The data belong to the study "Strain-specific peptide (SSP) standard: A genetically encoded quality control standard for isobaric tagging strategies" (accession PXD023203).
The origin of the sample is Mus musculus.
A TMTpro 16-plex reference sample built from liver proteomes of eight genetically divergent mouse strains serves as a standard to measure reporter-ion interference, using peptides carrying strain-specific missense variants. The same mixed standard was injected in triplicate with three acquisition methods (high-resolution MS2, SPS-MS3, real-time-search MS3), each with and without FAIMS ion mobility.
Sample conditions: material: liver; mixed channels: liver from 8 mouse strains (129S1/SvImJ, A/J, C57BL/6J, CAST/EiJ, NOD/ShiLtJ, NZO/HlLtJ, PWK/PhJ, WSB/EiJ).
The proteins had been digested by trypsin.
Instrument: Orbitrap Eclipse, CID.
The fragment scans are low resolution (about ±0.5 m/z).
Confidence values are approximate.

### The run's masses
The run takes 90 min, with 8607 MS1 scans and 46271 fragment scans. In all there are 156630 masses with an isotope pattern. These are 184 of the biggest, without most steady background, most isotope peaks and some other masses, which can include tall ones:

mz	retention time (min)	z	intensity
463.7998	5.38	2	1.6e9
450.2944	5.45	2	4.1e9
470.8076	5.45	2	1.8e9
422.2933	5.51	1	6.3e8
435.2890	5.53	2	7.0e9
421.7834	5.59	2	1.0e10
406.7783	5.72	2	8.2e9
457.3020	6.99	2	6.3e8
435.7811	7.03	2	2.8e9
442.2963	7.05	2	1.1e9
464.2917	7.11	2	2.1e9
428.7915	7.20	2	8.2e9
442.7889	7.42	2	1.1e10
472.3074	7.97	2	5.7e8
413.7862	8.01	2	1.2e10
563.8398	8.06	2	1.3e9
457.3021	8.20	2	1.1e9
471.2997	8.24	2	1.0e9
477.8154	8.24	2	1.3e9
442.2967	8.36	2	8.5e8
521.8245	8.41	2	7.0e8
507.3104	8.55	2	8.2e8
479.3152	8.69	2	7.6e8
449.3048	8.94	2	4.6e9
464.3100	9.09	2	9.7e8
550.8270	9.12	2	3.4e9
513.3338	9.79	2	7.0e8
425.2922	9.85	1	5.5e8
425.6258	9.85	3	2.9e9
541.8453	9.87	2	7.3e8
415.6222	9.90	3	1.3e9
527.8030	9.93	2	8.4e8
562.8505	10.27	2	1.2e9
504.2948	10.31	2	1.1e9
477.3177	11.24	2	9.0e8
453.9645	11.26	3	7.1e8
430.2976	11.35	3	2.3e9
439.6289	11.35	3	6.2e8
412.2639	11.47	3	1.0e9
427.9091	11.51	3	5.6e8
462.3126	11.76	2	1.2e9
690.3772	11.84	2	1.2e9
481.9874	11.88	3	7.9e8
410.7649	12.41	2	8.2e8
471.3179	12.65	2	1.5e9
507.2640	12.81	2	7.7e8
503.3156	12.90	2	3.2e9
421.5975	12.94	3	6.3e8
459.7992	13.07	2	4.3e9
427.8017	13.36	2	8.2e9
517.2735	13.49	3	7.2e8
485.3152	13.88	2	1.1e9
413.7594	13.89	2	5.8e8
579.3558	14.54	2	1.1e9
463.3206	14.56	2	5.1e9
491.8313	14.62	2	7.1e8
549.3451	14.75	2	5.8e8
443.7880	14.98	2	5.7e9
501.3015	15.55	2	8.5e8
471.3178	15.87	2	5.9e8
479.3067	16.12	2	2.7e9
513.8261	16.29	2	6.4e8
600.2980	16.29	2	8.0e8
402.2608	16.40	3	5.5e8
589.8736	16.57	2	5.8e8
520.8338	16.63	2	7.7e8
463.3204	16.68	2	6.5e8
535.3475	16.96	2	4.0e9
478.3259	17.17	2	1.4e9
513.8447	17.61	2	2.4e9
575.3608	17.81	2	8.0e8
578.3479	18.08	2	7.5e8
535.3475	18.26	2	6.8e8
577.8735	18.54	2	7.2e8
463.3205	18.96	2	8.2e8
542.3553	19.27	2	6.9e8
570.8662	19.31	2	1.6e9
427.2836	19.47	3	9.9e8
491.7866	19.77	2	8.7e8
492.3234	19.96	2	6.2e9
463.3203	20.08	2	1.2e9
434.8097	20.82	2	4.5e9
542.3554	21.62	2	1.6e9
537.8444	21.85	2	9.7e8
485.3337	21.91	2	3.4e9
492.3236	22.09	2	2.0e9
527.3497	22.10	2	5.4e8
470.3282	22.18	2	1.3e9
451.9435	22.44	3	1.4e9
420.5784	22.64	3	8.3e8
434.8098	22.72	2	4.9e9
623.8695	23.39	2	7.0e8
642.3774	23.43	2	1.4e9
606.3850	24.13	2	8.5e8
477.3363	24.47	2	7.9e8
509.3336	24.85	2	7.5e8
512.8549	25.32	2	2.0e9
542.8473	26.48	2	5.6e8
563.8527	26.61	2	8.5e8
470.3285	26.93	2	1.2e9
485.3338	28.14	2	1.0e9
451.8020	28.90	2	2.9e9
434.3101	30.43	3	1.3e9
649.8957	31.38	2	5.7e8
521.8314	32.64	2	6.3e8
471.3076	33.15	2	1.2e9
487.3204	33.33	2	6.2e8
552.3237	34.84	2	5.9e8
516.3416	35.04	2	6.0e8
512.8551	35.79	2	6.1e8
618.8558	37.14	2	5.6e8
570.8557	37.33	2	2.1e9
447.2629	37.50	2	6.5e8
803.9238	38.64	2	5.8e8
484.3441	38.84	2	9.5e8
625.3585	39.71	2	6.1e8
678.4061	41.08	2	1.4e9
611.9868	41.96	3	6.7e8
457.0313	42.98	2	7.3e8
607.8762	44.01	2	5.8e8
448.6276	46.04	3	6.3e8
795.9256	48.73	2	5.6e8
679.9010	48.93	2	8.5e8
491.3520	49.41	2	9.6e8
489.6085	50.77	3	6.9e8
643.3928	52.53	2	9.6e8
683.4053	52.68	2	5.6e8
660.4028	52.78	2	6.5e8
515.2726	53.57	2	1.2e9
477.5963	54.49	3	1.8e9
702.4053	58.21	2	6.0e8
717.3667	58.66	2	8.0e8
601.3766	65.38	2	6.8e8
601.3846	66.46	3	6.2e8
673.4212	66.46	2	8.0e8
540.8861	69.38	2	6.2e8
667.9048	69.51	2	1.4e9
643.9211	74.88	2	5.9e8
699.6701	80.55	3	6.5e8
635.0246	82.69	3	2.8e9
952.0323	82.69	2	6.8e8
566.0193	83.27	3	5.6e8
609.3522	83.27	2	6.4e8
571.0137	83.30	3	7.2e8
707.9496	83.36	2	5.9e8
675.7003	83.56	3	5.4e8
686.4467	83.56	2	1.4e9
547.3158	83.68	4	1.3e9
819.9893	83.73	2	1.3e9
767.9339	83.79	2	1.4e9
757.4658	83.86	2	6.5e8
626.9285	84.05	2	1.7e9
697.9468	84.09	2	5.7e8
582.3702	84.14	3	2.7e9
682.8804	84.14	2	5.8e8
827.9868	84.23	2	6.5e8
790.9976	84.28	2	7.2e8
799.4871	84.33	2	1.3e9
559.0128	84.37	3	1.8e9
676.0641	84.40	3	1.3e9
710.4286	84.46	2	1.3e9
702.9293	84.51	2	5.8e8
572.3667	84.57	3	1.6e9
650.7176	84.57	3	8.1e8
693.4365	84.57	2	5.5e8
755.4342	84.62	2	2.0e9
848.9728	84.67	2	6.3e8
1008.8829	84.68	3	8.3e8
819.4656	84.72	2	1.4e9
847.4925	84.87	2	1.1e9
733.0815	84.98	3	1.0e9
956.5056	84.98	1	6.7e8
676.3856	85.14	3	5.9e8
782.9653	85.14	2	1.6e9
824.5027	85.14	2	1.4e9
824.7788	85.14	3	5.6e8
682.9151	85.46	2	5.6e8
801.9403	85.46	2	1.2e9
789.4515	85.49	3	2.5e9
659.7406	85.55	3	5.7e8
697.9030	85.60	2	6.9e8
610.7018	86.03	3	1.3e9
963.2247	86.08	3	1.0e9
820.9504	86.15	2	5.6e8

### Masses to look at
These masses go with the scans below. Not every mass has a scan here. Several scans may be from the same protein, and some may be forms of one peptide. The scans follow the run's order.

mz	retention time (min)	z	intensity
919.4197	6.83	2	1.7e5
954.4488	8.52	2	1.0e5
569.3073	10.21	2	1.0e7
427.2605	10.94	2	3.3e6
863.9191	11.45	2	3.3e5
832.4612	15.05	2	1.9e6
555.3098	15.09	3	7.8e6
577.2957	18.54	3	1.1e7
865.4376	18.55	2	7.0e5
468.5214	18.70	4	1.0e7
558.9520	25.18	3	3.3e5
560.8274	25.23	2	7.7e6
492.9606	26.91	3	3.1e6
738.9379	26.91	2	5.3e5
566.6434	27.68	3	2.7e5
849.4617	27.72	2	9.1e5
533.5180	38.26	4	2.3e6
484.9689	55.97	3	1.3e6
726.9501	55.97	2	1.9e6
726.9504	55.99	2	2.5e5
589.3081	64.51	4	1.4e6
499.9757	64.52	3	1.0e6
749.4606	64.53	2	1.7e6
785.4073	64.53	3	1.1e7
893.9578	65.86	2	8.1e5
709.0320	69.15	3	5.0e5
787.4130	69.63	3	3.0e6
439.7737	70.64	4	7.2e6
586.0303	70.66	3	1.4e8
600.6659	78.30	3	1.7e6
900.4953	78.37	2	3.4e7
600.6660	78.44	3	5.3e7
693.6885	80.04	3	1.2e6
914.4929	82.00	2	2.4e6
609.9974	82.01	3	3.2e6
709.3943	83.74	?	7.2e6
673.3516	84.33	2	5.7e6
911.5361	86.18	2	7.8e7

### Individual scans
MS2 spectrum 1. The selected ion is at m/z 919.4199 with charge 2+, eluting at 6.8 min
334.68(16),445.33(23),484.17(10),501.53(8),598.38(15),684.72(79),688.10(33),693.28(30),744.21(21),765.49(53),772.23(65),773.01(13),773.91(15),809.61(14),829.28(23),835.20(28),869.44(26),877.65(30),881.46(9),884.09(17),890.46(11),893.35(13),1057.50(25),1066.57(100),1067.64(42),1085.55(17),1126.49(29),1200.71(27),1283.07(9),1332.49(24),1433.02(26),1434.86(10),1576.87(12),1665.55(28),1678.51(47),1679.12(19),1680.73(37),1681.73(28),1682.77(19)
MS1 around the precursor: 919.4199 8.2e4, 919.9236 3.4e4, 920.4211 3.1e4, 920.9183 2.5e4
First choice: (tmtpro)-TGPPDGQQDSEC(cam)SR [99%]
Source protein: Gamma-taxilin (Txlng, Q8BHN1)
Peak identities: {"881.46": "y7", "1066.57": "y9", "688.10": "y12++", "772.23": "b5", "829.28": "b6", "1085.55": "b8", "1200.71": "b9", "1576.87": "b12", "445.33": "b2-H2O", "1067.64": "y9 isotope"}

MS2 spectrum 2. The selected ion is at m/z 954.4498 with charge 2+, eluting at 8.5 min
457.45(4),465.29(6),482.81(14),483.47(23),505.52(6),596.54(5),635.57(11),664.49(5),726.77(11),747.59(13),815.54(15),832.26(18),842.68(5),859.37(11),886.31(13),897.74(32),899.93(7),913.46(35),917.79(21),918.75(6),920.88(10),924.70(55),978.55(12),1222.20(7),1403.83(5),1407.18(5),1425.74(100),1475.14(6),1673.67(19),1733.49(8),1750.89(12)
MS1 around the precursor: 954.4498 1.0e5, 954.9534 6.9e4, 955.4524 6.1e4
First choice: (tmtpro)-EAGSEAESSSADPGPGR [90%]
Source protein: Ribosomal RNA processing protein 1 homolog A (Rrp1, P56183)
Peak identities: {"483.47": "y5", "1403.83": "y15", "505.52": "b2", "978.55": "b7", "1425.74": "b12", "465.29": "y5-H2O", "913.46": "y10-NH3"}

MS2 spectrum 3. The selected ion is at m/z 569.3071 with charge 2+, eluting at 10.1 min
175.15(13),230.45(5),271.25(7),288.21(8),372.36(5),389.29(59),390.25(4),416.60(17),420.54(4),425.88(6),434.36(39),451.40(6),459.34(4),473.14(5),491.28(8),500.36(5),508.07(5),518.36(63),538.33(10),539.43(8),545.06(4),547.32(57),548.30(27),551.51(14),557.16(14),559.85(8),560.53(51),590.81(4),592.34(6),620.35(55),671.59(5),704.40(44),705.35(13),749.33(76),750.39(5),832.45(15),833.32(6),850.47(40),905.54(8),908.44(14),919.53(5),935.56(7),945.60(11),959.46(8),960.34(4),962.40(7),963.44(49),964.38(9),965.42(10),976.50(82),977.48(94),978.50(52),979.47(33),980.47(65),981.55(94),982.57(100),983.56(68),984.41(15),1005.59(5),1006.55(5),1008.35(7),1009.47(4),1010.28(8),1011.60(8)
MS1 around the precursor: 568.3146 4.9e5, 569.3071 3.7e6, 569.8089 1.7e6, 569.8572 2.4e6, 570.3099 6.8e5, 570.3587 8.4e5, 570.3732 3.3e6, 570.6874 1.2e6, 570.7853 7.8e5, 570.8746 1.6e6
First choice: (tmtpro)-EGEETLR [99%]
Source protein: Kynureninase (Kynu, Q9CXF0)
Peak identities: {"175.15": "y1", "288.21": "y2", "389.29": "y3", "518.36": "y4", "704.40": "y6", "434.36": "b1", "491.28": "b2", "620.35": "b3", "749.33": "b4", "850.47": "b5", "963.44": "b6", "271.25": "y2-NH3", "372.36": "y3-NH3", "500.36": "y4-H2O", "832.45": "b5-H2O", "945.60": "b6-H2O", "592.34": "a3", "935.56": "a6", "560.53": "precursor-H2O++", "390.25": "y3 isotope", "705.35": "y6 isotope", "750.39": "b4 isotope", "833.32": "b5-H2O isotope", "964.38": "b6 isotope"}

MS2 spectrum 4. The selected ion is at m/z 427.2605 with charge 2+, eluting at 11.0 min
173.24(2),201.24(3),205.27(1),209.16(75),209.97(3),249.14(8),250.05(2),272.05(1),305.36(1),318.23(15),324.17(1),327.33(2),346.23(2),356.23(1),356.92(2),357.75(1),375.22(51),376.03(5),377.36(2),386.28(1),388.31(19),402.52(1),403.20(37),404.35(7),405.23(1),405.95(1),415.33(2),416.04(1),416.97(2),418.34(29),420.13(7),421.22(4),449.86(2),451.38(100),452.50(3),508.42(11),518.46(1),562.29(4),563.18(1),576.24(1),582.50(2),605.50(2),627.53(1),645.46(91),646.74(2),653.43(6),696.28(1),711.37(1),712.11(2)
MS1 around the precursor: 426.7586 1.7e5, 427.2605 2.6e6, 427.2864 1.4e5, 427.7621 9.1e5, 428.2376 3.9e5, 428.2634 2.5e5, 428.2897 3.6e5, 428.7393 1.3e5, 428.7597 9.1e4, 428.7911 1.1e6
First choice: no confident match

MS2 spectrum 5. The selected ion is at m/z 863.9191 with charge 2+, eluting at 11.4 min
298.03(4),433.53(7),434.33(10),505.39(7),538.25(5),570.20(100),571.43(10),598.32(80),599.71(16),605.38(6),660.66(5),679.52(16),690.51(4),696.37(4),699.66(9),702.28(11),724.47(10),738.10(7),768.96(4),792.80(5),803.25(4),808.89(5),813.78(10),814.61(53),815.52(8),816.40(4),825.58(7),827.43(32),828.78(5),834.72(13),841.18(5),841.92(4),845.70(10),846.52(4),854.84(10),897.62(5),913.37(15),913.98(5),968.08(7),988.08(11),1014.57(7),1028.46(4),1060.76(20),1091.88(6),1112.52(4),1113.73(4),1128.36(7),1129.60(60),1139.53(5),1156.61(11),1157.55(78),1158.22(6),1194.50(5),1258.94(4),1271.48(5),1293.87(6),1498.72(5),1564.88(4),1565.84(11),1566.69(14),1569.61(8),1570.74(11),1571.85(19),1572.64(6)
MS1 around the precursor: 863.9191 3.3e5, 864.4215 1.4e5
First choice: (tmtpro)-EHQDSLDPNS(fo)PR [80%]; alternatively none of these [20%]
Source protein: Cytochrome P450 2F2 (Cyp2f2, P33267), if the peptide is right
Peak identities: {"598.32": "y5", "913.37": "y8", "1028.46": "y9", "1156.61": "y10", "434.33": "b1", "571.43": "b2", "814.61": "b4", "1014.57": "b6", "1129.60": "b7", "696.37": "y6-NH3", "1139.53": "y10-NH3", "1112.52": "b7-NH3", "854.84": "precursor-H2O++", "815.52": "b4 isotope"}

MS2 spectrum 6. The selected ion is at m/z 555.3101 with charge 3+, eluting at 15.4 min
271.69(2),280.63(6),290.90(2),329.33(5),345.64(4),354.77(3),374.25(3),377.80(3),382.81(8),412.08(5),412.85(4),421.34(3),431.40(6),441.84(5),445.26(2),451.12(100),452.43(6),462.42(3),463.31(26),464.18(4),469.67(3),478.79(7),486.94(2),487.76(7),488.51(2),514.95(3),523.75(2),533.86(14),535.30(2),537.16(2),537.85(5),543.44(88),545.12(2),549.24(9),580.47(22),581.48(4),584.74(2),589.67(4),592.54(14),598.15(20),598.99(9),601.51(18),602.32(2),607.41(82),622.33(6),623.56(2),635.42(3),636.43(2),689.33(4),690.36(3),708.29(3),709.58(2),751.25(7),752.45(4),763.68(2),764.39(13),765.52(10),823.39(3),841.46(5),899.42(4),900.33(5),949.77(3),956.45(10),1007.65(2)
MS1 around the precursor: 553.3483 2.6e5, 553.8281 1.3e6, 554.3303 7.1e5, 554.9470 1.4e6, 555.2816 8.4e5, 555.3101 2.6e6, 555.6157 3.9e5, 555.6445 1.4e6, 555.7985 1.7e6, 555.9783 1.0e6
First choice: (tmtpro)-GTPPPSDQEK(tmtpro) [99%]
Source protein: Serine beta-lactamase-like protein LACTB, mitochondrial (Lactb, Q9EP89)
Peak identities: {"451.12": "y1", "580.47": "y2", "823.39": "y4", "601.51": "y8++", "463.31": "b2", "377.80": "b5++", "841.46": "b6", "421.34": "b6++", "956.45": "b7", "478.79": "b7++", "607.41": "b9++", "592.54": "y8-H2O++", "533.86": "b8-H2O++", "598.15": "b9-H2O++", "549.24": "precursor-H2O+++", "464.18": "b2 isotope", "581.48": "y2 isotope"}

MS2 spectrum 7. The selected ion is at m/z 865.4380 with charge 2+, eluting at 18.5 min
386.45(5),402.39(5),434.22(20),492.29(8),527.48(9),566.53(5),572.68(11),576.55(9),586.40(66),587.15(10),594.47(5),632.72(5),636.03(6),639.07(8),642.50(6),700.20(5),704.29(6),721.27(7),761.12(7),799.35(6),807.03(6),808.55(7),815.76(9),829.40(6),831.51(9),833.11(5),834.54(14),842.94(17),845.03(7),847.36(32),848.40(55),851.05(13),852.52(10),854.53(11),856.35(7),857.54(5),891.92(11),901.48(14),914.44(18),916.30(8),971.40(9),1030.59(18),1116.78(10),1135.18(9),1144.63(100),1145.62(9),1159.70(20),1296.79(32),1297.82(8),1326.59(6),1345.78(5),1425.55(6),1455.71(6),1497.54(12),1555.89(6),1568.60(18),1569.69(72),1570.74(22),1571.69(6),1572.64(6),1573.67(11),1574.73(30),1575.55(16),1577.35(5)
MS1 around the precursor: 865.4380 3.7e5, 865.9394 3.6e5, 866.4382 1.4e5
First choice: (tmtpro)-EHEESLDVTNPR [99%]
Source protein: Cytochrome P450 2C40 (Cyp2c40, P56657)
Peak identities: {"386.45": "y3", "586.40": "y5", "901.48": "y8", "1030.59": "y9", "1159.70": "y10", "1296.79": "y11", "434.22": "b1", "829.40": "b4", "916.30": "b5", "1144.63": "b7", "1555.89": "b11", "1326.59": "b9-H2O", "1145.62": "b7 isotope", "1297.82": "y11 isotope"}

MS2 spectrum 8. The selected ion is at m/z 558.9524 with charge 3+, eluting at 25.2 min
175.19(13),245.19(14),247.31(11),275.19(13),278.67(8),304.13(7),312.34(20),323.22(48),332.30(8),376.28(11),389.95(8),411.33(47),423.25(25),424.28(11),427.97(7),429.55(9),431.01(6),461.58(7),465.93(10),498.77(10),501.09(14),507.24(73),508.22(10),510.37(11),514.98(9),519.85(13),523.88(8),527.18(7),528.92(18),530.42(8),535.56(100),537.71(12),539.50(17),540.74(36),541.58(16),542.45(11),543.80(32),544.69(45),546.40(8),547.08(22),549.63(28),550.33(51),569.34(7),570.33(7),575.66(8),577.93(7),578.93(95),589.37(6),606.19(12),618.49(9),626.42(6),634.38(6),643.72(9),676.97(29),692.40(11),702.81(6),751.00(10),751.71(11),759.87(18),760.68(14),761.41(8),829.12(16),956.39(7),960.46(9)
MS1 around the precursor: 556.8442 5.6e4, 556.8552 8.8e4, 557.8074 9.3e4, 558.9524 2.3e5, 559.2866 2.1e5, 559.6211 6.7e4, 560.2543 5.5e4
First choice: not identified

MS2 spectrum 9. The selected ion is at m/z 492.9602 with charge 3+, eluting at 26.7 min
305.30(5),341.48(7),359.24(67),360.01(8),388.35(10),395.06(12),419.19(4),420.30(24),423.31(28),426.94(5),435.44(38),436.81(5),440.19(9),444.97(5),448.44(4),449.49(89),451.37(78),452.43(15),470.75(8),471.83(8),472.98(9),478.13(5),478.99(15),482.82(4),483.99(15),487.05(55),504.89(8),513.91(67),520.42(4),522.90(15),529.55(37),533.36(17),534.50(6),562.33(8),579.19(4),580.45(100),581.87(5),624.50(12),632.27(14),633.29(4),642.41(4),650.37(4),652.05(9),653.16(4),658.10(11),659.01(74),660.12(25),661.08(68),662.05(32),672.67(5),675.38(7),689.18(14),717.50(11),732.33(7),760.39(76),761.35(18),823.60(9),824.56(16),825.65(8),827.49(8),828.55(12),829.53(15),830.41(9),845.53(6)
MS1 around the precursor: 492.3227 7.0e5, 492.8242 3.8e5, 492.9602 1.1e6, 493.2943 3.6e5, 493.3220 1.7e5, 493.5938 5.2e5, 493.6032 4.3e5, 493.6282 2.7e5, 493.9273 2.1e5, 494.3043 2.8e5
First choice: (tmtpro)-DIVGAHEK(tmtpro) [99%]
Source protein: Kynureninase (Kynu, Q9CXF0)
Peak identities: {"451.37": "y1", "580.45": "y2", "717.50": "y3", "359.24": "y3++", "395.06": "y4++", "845.53": "y5", "423.31": "y5++", "472.98": "y6++", "529.55": "y7++", "420.30": "b1", "533.36": "b2", "632.27": "b3", "760.39": "b5", "449.49": "b6++", "513.91": "b7++", "562.33": "y2-H2O", "504.89": "b7-H2O++", "487.05": "precursor-H2O+++", "452.43": "y1 isotope", "534.50": "b2 isotope", "633.29": "b3 isotope", "761.35": "b5 isotope"}

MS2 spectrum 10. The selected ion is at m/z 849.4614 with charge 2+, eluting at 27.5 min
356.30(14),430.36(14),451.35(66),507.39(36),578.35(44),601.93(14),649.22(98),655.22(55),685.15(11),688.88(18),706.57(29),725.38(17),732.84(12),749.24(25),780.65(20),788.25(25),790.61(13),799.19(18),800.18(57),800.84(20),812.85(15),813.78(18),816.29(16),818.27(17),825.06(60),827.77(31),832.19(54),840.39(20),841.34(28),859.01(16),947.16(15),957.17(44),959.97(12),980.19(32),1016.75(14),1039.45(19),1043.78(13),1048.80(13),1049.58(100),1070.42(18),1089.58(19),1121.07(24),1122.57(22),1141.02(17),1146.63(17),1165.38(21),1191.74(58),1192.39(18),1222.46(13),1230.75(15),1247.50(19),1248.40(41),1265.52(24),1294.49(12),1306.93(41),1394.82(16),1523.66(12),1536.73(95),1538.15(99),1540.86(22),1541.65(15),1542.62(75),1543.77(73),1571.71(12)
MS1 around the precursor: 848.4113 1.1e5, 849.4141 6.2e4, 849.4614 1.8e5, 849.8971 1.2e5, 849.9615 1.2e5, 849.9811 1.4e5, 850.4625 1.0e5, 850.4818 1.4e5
First choice: (tmtpro)-SDAAPTPVPQSAPR [99%]
Source protein: Eukaryotic translation initiation factor 2A (Eif2a, Q8BJW6)
Peak identities: {"430.36": "y4", "655.22": "y6", "1049.58": "y10", "1191.74": "y12", "1306.93": "y13", "507.39": "b2", "578.35": "b3", "649.22": "b4", "1043.78": "b8", "1122.57": "b9-H2O", "840.39": "precursor-H2O++", "841.34": "precursor-NH3++"}

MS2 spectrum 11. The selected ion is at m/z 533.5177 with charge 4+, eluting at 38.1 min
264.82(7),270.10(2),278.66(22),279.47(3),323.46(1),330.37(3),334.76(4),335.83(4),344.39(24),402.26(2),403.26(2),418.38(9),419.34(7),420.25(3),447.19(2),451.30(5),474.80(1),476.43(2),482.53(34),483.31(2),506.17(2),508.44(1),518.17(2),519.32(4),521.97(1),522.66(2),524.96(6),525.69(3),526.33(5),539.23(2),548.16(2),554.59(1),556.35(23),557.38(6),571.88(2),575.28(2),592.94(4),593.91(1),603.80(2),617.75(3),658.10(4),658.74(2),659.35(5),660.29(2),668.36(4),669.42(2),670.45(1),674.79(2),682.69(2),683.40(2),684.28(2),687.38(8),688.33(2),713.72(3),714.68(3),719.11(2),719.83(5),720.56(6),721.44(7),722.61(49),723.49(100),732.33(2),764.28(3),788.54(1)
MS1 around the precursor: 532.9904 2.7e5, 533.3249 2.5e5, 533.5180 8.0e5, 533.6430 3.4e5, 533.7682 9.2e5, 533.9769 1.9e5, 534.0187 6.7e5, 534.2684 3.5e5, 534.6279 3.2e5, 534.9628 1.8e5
First choice: (tmtpro)-NHMPYTNAMVHEVQR [99%]
Source protein: Cytochrome P450 2C40 (Cyp2c40, P56657)
Peak identities: {"402.26": "y3", "668.36": "y5", "592.94": "y10++", "722.61": "y12++", "482.53": "y12+++", "556.35": "b2", "278.66": "b2++", "687.38": "b3", "344.39": "b3++", "659.35": "a3", "557.38": "b2 isotope", "669.42": "y5 isotope", "688.33": "b3 isotope"}

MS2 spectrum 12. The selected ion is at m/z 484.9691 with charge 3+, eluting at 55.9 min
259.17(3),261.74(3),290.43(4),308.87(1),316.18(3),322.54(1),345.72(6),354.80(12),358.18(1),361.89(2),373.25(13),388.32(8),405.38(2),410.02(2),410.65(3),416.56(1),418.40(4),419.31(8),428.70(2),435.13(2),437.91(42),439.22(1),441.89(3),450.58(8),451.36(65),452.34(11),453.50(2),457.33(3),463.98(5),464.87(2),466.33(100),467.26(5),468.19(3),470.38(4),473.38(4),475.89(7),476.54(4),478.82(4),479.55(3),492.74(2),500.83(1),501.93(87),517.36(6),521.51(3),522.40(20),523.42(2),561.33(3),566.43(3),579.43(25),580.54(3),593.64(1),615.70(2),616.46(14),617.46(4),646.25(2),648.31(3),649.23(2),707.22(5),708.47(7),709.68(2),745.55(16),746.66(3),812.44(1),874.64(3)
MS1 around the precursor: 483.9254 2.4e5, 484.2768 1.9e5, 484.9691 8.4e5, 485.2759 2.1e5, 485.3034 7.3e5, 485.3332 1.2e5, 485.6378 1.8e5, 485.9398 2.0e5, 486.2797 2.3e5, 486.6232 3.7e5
First choice: (tmtpro)-IVVEEGAK(tmtpro) [99%]
Source protein: Pyruvate dehydrogenase protein X component, mitochondrial (Pdhx, Q8BKZ9)
Peak identities: {"451.36": "y1", "522.40": "y2", "579.43": "y3", "708.47": "y4", "354.80": "y4++", "419.31": "y5++", "418.40": "b1", "517.36": "b2", "616.46": "b3", "745.55": "b4", "373.25": "b4++", "874.64": "b5", "437.91": "b5++", "466.33": "b6++", "501.93": "b7++", "452.34": "y1 isotope", "523.42": "y2 isotope", "580.54": "y3 isotope", "617.46": "b3 isotope", "746.66": "b4 isotope"}

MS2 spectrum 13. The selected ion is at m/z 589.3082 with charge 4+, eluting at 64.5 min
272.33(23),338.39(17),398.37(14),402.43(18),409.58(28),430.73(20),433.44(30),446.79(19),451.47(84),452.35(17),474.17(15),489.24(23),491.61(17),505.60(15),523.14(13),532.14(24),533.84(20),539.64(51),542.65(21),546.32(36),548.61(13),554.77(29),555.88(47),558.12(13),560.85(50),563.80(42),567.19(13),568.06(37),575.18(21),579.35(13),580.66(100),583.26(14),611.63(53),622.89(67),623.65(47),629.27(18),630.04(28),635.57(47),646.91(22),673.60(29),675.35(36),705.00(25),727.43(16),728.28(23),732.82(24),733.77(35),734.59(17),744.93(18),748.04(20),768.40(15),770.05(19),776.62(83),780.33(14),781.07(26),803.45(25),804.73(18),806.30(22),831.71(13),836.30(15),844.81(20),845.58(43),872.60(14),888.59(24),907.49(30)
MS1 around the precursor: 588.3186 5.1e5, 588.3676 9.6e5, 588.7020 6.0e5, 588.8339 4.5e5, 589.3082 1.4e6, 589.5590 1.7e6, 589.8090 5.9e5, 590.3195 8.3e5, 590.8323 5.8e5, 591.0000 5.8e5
First choice: (tmtpro)-AGLEQGSDAGYLAESQK(tmtpro), carrying a sodium ion in place of a proton (+21.982 Da) at an undetermined site [90%]
Source protein: Trifunctional enzyme subunit alpha, mitochondrial (Hadha, Q8BMS1)
Peak identities: {"451.47": "y1", "579.35": "y2", "611.63": "y8++", "646.91": "y9++", "748.04": "y11++", "776.62": "y12++", "546.32": "b3", "675.35": "b4", "803.45": "b5", "567.19": "b9++", "733.77": "b12++", "844.81": "b14++", "888.59": "b15++ or y5", "452.35": "y1 isotope"}

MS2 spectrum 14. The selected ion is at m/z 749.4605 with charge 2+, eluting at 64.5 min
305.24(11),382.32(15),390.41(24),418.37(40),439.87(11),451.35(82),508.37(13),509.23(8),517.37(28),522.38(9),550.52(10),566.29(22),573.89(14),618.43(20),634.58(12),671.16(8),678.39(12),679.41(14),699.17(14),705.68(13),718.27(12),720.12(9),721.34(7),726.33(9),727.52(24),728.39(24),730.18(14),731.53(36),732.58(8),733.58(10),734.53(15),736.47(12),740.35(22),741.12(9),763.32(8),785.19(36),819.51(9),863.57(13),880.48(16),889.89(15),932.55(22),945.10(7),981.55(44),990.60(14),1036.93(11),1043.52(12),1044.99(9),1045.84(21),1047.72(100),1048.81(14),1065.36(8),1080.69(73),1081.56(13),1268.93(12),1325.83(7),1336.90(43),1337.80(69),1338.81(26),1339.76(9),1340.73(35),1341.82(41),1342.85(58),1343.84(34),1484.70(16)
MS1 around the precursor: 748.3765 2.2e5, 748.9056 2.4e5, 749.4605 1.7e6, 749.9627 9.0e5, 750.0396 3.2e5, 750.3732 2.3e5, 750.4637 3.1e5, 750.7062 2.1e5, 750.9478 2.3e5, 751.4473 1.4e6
First choice: (tmtpro)-IVTSNLDK(tmtpro) [99%]
Source protein: Transmembrane protein 214 (Tmem214, Q8BM55)
Peak identities: {"451.35": "y1", "566.29": "y2", "679.41": "y3", "880.48": "y5", "981.55": "y6", "1080.69": "y7", "418.37": "b1", "517.37": "b2", "618.43": "b3", "819.51": "b5", "932.55": "b6", "1047.72": "b7", "390.41": "a1", "740.35": "precursor-H2O++", "1048.81": "b7 isotope", "1081.56": "y7 isotope"}

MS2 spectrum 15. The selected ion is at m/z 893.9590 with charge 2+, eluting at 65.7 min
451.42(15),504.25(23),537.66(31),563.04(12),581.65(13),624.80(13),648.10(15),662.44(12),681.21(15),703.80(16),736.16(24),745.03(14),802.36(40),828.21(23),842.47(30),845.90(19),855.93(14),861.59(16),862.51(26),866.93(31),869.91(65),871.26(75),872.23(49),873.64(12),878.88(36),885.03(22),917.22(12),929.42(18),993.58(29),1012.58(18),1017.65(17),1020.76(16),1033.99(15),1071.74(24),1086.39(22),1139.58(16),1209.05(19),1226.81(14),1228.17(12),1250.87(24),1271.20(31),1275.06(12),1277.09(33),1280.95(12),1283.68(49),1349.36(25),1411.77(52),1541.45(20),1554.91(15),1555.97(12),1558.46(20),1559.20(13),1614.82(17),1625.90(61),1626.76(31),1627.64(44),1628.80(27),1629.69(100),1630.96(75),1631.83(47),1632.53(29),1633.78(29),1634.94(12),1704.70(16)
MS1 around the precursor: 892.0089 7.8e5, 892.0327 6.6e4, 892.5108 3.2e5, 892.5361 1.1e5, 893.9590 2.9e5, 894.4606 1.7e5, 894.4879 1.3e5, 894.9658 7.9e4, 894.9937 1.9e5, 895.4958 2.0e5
First choice: unidentified

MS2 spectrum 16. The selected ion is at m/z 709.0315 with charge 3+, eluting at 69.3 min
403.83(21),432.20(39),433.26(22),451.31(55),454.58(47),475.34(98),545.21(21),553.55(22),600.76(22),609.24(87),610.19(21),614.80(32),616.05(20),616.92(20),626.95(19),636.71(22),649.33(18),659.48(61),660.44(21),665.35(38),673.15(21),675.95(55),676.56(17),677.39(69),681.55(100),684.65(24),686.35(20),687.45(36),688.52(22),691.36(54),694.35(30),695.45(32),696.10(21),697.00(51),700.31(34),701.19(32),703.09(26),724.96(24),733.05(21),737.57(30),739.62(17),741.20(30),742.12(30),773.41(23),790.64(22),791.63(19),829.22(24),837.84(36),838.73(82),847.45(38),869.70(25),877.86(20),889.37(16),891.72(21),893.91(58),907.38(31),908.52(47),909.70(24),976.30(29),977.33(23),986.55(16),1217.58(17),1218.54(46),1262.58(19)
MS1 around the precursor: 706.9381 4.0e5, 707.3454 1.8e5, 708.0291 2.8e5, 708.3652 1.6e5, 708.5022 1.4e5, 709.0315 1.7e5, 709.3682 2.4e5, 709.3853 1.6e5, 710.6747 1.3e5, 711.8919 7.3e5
First choice: (tmtpro)-SPAVFTPTDEETIQER via the M+1 peak [45%]; alternatively none of these [55%]
Source protein: Interferon inducible GTPase 1C (Iigp1c, Q3UED7), if the peptide is right
Peak identities: {"432.20": "y3", "545.21": "y4", "1217.58": "y10", "609.24": "y10++", "659.48": "b4", "907.38": "b6", "553.55": "b8++", "790.64": "b12++", "986.55": "b7-H2O", "660.44": "b4 isotope"}

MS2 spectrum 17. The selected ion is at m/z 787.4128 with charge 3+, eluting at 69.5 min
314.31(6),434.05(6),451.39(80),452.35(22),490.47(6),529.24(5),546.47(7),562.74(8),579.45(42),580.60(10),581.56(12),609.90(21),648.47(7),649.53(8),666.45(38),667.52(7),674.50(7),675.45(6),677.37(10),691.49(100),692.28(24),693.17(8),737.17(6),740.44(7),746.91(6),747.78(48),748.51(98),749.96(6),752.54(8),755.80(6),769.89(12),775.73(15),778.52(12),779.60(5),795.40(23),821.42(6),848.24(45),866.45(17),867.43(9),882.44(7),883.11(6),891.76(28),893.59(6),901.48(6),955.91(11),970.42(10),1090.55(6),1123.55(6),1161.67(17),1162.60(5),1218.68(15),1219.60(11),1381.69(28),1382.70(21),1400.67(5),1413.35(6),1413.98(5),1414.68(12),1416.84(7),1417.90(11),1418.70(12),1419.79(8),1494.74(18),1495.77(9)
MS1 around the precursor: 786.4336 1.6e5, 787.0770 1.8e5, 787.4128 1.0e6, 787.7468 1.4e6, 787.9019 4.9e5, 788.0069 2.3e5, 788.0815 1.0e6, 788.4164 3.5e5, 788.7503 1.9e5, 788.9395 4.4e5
Relative to scan 13, this peptide measures about 6.01 Da heavier. The peaks in common include that scan's b3, b4, y1 and y2. Shifted by that mass, divided by the ion's charge: scan 13's b14++ to 848.24.
First choice: (tmtpro)-AGLEQGS(fo)DAGYLAESQK(tmtpro) [85%]; alternatively none of these [15%]
Source protein: Trifunctional enzyme subunit alpha, mitochondrial (Hadha, Q8BMS1)
Peak identities: {"451.39": "y1", "579.45": "y2", "666.45": "y3", "795.40": "y4", "866.45": "y5", "490.47": "y6++", "546.47": "b3", "675.45": "b4", "1090.55": "b8", "1161.67": "b9", "581.56": "b9++", "1218.68": "b10", "609.90": "b10++", "1381.69": "b11", "691.49": "b11++", "1494.74": "b12", "747.78": "b12++", "848.24": "b14++", "891.76": "b15++", "648.47": "y3-H2O", "778.52": "y4-NH3", "882.44": "b15-H2O++", "452.35": "y1 isotope", "580.60": "y2 isotope", "667.52": "y3 isotope", "867.43": "y5 isotope", "1162.60": "b9 isotope", "1219.60": "b10 isotope", "1382.70": "b11 isotope", "1495.77": "b12 isotope"}

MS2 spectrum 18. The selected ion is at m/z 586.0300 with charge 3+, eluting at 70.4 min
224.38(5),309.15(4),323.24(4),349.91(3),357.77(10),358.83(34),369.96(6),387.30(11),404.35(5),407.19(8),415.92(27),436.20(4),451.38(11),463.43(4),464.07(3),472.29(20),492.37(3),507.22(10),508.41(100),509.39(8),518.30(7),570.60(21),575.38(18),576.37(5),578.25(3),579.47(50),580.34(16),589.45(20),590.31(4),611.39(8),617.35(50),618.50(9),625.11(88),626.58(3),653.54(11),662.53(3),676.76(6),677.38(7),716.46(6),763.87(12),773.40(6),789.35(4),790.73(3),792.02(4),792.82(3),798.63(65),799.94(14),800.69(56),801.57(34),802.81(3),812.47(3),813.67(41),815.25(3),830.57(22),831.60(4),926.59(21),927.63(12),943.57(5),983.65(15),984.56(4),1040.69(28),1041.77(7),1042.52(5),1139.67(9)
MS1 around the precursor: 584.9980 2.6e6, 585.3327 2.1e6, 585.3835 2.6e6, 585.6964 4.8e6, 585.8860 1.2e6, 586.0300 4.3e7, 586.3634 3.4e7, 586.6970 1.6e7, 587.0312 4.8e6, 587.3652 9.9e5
First choice: (tmtpro)-VNVPVIGGHAGK(tmtpro) [99%]
Source protein: Malate dehydrogenase, mitochondrial (Mdh2, P08249)
Peak identities: {"451.38": "y1", "508.41": "y2", "579.47": "y3", "716.46": "y4", "358.83": "y4++", "773.40": "y5", "387.30": "y5++", "830.57": "y6", "415.92": "y6++", "943.57": "y7", "472.29": "y7++", "1139.67": "y9", "570.60": "y9++", "404.35": "b1", "518.30": "b2", "617.35": "b3", "357.77": "b4++", "813.67": "b5", "983.65": "b7", "492.37": "b7++", "1040.69": "b8", "625.11": "b10++", "653.54": "b11++", "589.45": "a3 or b9++", "926.59": "b6 or y7-NH3", "509.39": "y2 isotope", "580.34": "y3 isotope", "618.50": "b3 isotope", "831.60": "y6 isotope", "984.56": "b7 isotope", "1041.77": "b8 isotope"}

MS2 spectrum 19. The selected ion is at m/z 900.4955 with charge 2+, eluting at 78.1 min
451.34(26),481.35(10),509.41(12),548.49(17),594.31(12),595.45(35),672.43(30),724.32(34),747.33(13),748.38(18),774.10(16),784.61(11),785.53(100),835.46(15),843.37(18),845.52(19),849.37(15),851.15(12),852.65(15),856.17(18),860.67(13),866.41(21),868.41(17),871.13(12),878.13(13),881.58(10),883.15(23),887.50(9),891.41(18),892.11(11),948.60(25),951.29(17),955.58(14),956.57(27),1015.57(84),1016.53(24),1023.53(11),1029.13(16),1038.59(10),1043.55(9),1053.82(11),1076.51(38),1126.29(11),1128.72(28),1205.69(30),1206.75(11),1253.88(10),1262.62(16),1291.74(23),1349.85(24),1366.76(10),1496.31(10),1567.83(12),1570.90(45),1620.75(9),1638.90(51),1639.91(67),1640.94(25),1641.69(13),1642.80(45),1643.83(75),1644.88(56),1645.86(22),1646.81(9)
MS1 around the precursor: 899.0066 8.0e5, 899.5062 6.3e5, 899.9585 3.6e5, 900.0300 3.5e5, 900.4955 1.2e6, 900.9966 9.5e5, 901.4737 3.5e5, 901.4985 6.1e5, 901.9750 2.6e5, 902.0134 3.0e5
First choice: (tmtpro)-GFYIYQEGSK(tmtpro) [99%]
Source protein: Trifunctional enzyme subunit alpha, mitochondrial (Hadha, Q8BMS1)
Peak identities: {"451.34": "y1", "595.45": "y3", "724.32": "y4", "852.65": "y5", "1015.57": "y6", "1128.72": "y7", "1291.74": "y8", "509.41": "b2", "672.43": "b3", "785.53": "b4", "948.60": "b5", "1076.51": "b6", "1205.69": "b7", "1262.62": "b8", "1349.85": "b9", "835.46": "y5-NH3", "481.35": "a2", "891.41": "precursor-H2O++", "1016.53": "y6 isotope", "1206.75": "b7 isotope"}

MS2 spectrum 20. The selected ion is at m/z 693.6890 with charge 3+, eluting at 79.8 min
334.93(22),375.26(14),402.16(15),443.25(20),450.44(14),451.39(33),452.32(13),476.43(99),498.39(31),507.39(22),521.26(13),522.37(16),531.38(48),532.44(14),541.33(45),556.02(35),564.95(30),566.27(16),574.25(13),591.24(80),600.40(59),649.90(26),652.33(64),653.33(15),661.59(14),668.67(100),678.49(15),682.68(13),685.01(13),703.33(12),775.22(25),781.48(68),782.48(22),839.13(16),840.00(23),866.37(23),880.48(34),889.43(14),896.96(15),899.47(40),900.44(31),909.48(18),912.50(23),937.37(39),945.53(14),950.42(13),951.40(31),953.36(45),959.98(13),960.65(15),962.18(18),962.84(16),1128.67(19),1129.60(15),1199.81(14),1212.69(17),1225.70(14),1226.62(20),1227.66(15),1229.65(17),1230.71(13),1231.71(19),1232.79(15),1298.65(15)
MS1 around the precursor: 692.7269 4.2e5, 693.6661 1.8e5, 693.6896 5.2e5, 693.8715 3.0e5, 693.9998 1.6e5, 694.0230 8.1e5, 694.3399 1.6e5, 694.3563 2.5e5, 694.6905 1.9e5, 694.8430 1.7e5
First choice: (tmtpro)-TS(fo)MPYTDAVIHEVQR [50%]; alternatively (tmtpro)-T(fo)SMPYTDAVIHEVQR [40%]
Source protein: Cytochrome P450 2F2 (Cyp2f2, P33267)
Peak identities (first sequence): {"402.16": "y3", "531.38": "y4", "334.93": "y5++", "781.48": "y6", "880.48": "y7", "476.43": "y8++", "521.26": "b2", "652.33": "b3", "912.50": "b5", "1128.67": "b7", "564.95": "b7++", "600.40": "b8++", "1298.65": "b9", "649.90": "b9++", "775.22": "b11++", "953.36": "b14++", "556.02": "b7-H2O++", "591.24": "b8-H2O++", "532.44": "y4 isotope", "653.33": "b3 isotope", "782.48": "y6 isotope", "1129.60": "b7 isotope"}

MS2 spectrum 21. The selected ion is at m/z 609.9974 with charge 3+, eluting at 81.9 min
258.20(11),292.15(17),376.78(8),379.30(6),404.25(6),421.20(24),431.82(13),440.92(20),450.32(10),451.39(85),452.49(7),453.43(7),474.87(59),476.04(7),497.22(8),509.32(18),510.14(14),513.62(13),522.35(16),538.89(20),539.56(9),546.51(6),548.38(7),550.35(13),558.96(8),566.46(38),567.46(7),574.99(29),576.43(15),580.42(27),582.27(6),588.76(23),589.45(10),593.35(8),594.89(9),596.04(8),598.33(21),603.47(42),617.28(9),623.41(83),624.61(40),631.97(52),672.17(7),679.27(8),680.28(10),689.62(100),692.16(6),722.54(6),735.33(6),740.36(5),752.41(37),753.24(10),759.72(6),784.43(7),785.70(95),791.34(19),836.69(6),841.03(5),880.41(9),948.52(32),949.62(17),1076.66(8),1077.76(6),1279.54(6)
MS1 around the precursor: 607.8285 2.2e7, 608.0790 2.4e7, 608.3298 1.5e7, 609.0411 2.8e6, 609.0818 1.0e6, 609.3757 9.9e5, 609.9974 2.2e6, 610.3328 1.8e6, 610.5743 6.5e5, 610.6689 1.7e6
Against scan 19, the neutral mass is about 27.99 Da heavier. The peaks in common include scan 19's b2, b5, b6 and y1. Moved by the same mass: that scan's y3 to 623.41, y4 to 752.41, y5 to 880.41.
First choice: (tmtpro)-GFYIYQEGS(fo)K(tmtpro) [90%]
Source protein: Trifunctional enzyme subunit alpha, mitochondrial (Hadha, Q8BMS1)
Peak identities: {"451.39": "y1", "566.46": "y2", "623.41": "y3", "752.41": "y4", "376.78": "y4++", "880.41": "y5", "440.92": "y5++", "522.35": "y6++", "509.32": "b2", "948.52": "b5", "474.87": "b5++", "1076.66": "b6", "538.89": "b6++", "603.47": "b7++", "631.97": "b8++", "689.62": "b9++", "548.38": "y2-H2O", "735.33": "y4-NH3", "431.82": "y5-H2O++", "680.28": "b9-H2O++", "452.49": "y1 isotope", "567.46": "y2 isotope", "624.61": "y3 isotope", "753.24": "y4 isotope", "949.62": "b5 isotope", "1077.76": "b6 isotope"}

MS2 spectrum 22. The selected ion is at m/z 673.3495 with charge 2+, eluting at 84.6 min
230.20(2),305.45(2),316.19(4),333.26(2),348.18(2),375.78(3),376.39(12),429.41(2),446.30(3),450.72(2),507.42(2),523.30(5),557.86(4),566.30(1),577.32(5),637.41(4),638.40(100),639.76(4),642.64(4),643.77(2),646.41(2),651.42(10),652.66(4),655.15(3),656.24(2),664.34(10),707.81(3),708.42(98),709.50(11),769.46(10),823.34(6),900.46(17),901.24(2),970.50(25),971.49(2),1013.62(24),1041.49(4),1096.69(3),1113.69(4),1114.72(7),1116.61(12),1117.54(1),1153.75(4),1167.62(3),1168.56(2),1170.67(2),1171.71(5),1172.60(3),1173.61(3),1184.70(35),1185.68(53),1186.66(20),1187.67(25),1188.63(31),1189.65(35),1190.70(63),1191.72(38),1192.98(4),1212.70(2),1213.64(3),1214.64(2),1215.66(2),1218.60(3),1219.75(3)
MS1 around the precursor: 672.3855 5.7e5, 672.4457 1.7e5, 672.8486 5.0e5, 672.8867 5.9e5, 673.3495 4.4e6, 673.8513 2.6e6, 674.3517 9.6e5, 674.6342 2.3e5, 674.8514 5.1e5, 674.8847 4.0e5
First choice: (tmtpro)-AFDMMLTGR [99%]
Source protein: Trifunctional enzyme subunit alpha, mitochondrial (Hadha, Q8BMS1)
Peak identities: {"333.26": "y3", "446.30": "y4", "577.32": "y5", "708.42": "y6", "823.34": "y7", "970.50": "y8", "376.39": "b1", "523.30": "b2", "638.40": "b3", "769.46": "b4", "900.46": "b5", "1013.62": "b6", "1114.72": "b7", "1171.71": "b8", "316.19": "y3-NH3", "429.41": "y4-NH3", "1096.69": "b7-H2O", "1153.75": "b8-H2O", "348.18": "a1", "664.34": "precursor-H2O++", "709.50": "y6 isotope", "971.49": "y8 isotope", "1172.60": "b8 isotope"}

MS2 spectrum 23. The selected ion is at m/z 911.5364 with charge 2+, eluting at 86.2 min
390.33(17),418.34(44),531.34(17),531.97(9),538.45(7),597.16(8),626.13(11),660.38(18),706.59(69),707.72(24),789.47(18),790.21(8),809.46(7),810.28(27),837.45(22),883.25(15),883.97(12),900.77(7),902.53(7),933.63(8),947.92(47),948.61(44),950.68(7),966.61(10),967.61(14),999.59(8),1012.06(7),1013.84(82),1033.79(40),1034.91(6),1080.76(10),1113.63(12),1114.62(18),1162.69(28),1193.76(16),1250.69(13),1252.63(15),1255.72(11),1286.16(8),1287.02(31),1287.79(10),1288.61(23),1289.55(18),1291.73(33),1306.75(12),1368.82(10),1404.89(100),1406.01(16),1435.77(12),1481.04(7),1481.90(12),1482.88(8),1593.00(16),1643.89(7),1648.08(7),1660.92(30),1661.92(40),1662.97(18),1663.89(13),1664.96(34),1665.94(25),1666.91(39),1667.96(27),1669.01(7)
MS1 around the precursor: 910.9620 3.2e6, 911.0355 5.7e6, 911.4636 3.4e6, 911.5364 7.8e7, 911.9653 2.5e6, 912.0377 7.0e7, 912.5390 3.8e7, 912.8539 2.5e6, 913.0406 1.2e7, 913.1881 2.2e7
First choice: (tmtpro)-ILEEGSFLLEVLR [99%]
Source protein: Cytochrome P450 2F2 (Cyp2f2, P33267)
Peak identities: {"1033.79": "y9", "1162.69": "y10", "1291.73": "y11", "1404.89": "y12", "418.34": "b1", "531.34": "b2", "660.38": "b3", "789.47": "b4", "933.63": "b6", "1080.76": "b7", "1193.76": "b8", "1306.75": "b9", "1435.77": "b10", "1648.08": "b12", "390.33": "a1", "902.53": "precursor-H2O++", "1034.91": "y9 isotope", "1406.01": "y12 isotope"}

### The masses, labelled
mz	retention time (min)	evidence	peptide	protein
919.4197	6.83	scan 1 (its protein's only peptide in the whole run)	(tmtpro)-TGPPDGQQDSEC(cam)SR	Txlng (rests on one peptide)
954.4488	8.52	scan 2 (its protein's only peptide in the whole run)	(tmtpro)-EAGSEAESSSADPGPGR	Rrp1 (rests on one peptide)
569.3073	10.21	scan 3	(tmtpro)-EGEETLR	Kynu
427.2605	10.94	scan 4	unassigned	-
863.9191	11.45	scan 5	(tmtpro)-EHQDSLDPNS(fo)PR (uncertain)	Cyp2f2, if the peptide is right
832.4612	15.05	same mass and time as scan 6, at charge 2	(tmtpro)-GTPPPSDQEK(tmtpro)	Lactb
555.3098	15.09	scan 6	(tmtpro)-GTPPPSDQEK(tmtpro)	Lactb
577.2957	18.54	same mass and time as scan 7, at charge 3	(tmtpro)-EHEESLDVTNPR	Cyp2c40
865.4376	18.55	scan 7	(tmtpro)-EHEESLDVTNPR	Cyp2c40
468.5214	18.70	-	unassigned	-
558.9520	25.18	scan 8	unassigned	-
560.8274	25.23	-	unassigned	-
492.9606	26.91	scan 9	(tmtpro)-DIVGAHEK(tmtpro)	Kynu
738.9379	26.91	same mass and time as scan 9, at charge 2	(tmtpro)-DIVGAHEK(tmtpro)	Kynu
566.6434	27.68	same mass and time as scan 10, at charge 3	(tmtpro)-SDAAPTPVPQSAPR	Eif2a
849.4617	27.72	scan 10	(tmtpro)-SDAAPTPVPQSAPR	Eif2a
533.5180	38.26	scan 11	(tmtpro)-NHMPYTNAMVHEVQR	Cyp2c40
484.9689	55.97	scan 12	(tmtpro)-IVVEEGAK(tmtpro)	Pdhx
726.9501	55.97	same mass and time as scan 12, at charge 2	(tmtpro)-IVVEEGAK(tmtpro)	Pdhx
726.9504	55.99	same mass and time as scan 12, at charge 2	(tmtpro)-IVVEEGAK(tmtpro)	Pdhx
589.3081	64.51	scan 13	(tmtpro)-AGLEQGSDAGYLAESQK(tmtpro) with a sodium ion in place of a proton (+21.982 Da) (unlocalised)	Hadha
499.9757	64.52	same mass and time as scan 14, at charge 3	(tmtpro)-IVTSNLDK(tmtpro)	Tmem214
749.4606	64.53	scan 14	(tmtpro)-IVTSNLDK(tmtpro)	Tmem214
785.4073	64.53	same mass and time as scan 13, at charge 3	(tmtpro)-AGLEQGSDAGYLAESQK(tmtpro) and a sodium ion in place of a proton (+21.982 Da), position not fixed by the fragments	Hadha
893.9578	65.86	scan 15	unassigned	-
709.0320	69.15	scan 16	(tmtpro)-SPAVFTPTDEETIQER via the M+1 peak (only a guess)	Iigp1c, if the peptide is right
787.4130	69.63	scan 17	(tmtpro)-AGLEQGS(fo)DAGYLAESQK(tmtpro)	Hadha
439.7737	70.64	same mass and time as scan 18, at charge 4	(tmtpro)-VNVPVIGGHAGK(tmtpro)	Mdh2
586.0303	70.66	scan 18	(tmtpro)-VNVPVIGGHAGK(tmtpro)	Mdh2
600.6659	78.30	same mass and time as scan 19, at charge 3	(tmtpro)-GFYIYQEGSK(tmtpro)	Hadha
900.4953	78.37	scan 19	(tmtpro)-GFYIYQEGSK(tmtpro)	Hadha
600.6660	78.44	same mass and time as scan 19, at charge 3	(tmtpro)-GFYIYQEGSK(tmtpro)	Hadha
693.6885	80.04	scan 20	(tmtpro)-TS(fo)MPYTDAVIHEVQR (site uncertain)	Cyp2f2
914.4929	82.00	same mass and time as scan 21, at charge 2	(tmtpro)-GFYIYQEGS(fo)K(tmtpro)	Hadha
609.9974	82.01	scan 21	(tmtpro)-GFYIYQEGS(fo)K(tmtpro)	Hadha
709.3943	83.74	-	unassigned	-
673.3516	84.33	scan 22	(tmtpro)-AFDMMLTGR	Hadha
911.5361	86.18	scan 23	(tmtpro)-ILEEGSFLLEVLR	Cyp2f2

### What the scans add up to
- Scans 3 and 9: 2 peptides of Kynureninase (Kynu, Q9CXF0). These scans cover residues 122-129 and 194-200 of its 464 residues.
- Scans 7 and 11: 2 peptides of Cytochrome P450 2C40 (Cyp2c40, P56657). These scans cover residues 250-261 and 343-357 of its 491 residues.
- Scans 13, 17, 19, 21 and 22: 3 peptides of Trifunctional enzyme subunit alpha, mitochondrial (Hadha, Q8BMS1). These scans cover residues 197-205, 310-326 and 635-644 of its 763 residues.
- Scans 20 and 23: 2 peptides of Cytochrome P450 2F2 (Cyp2f2, P33267). These scans cover residues 146-158 and 344-358 of its 491 residues. Scan 5 may belong here too.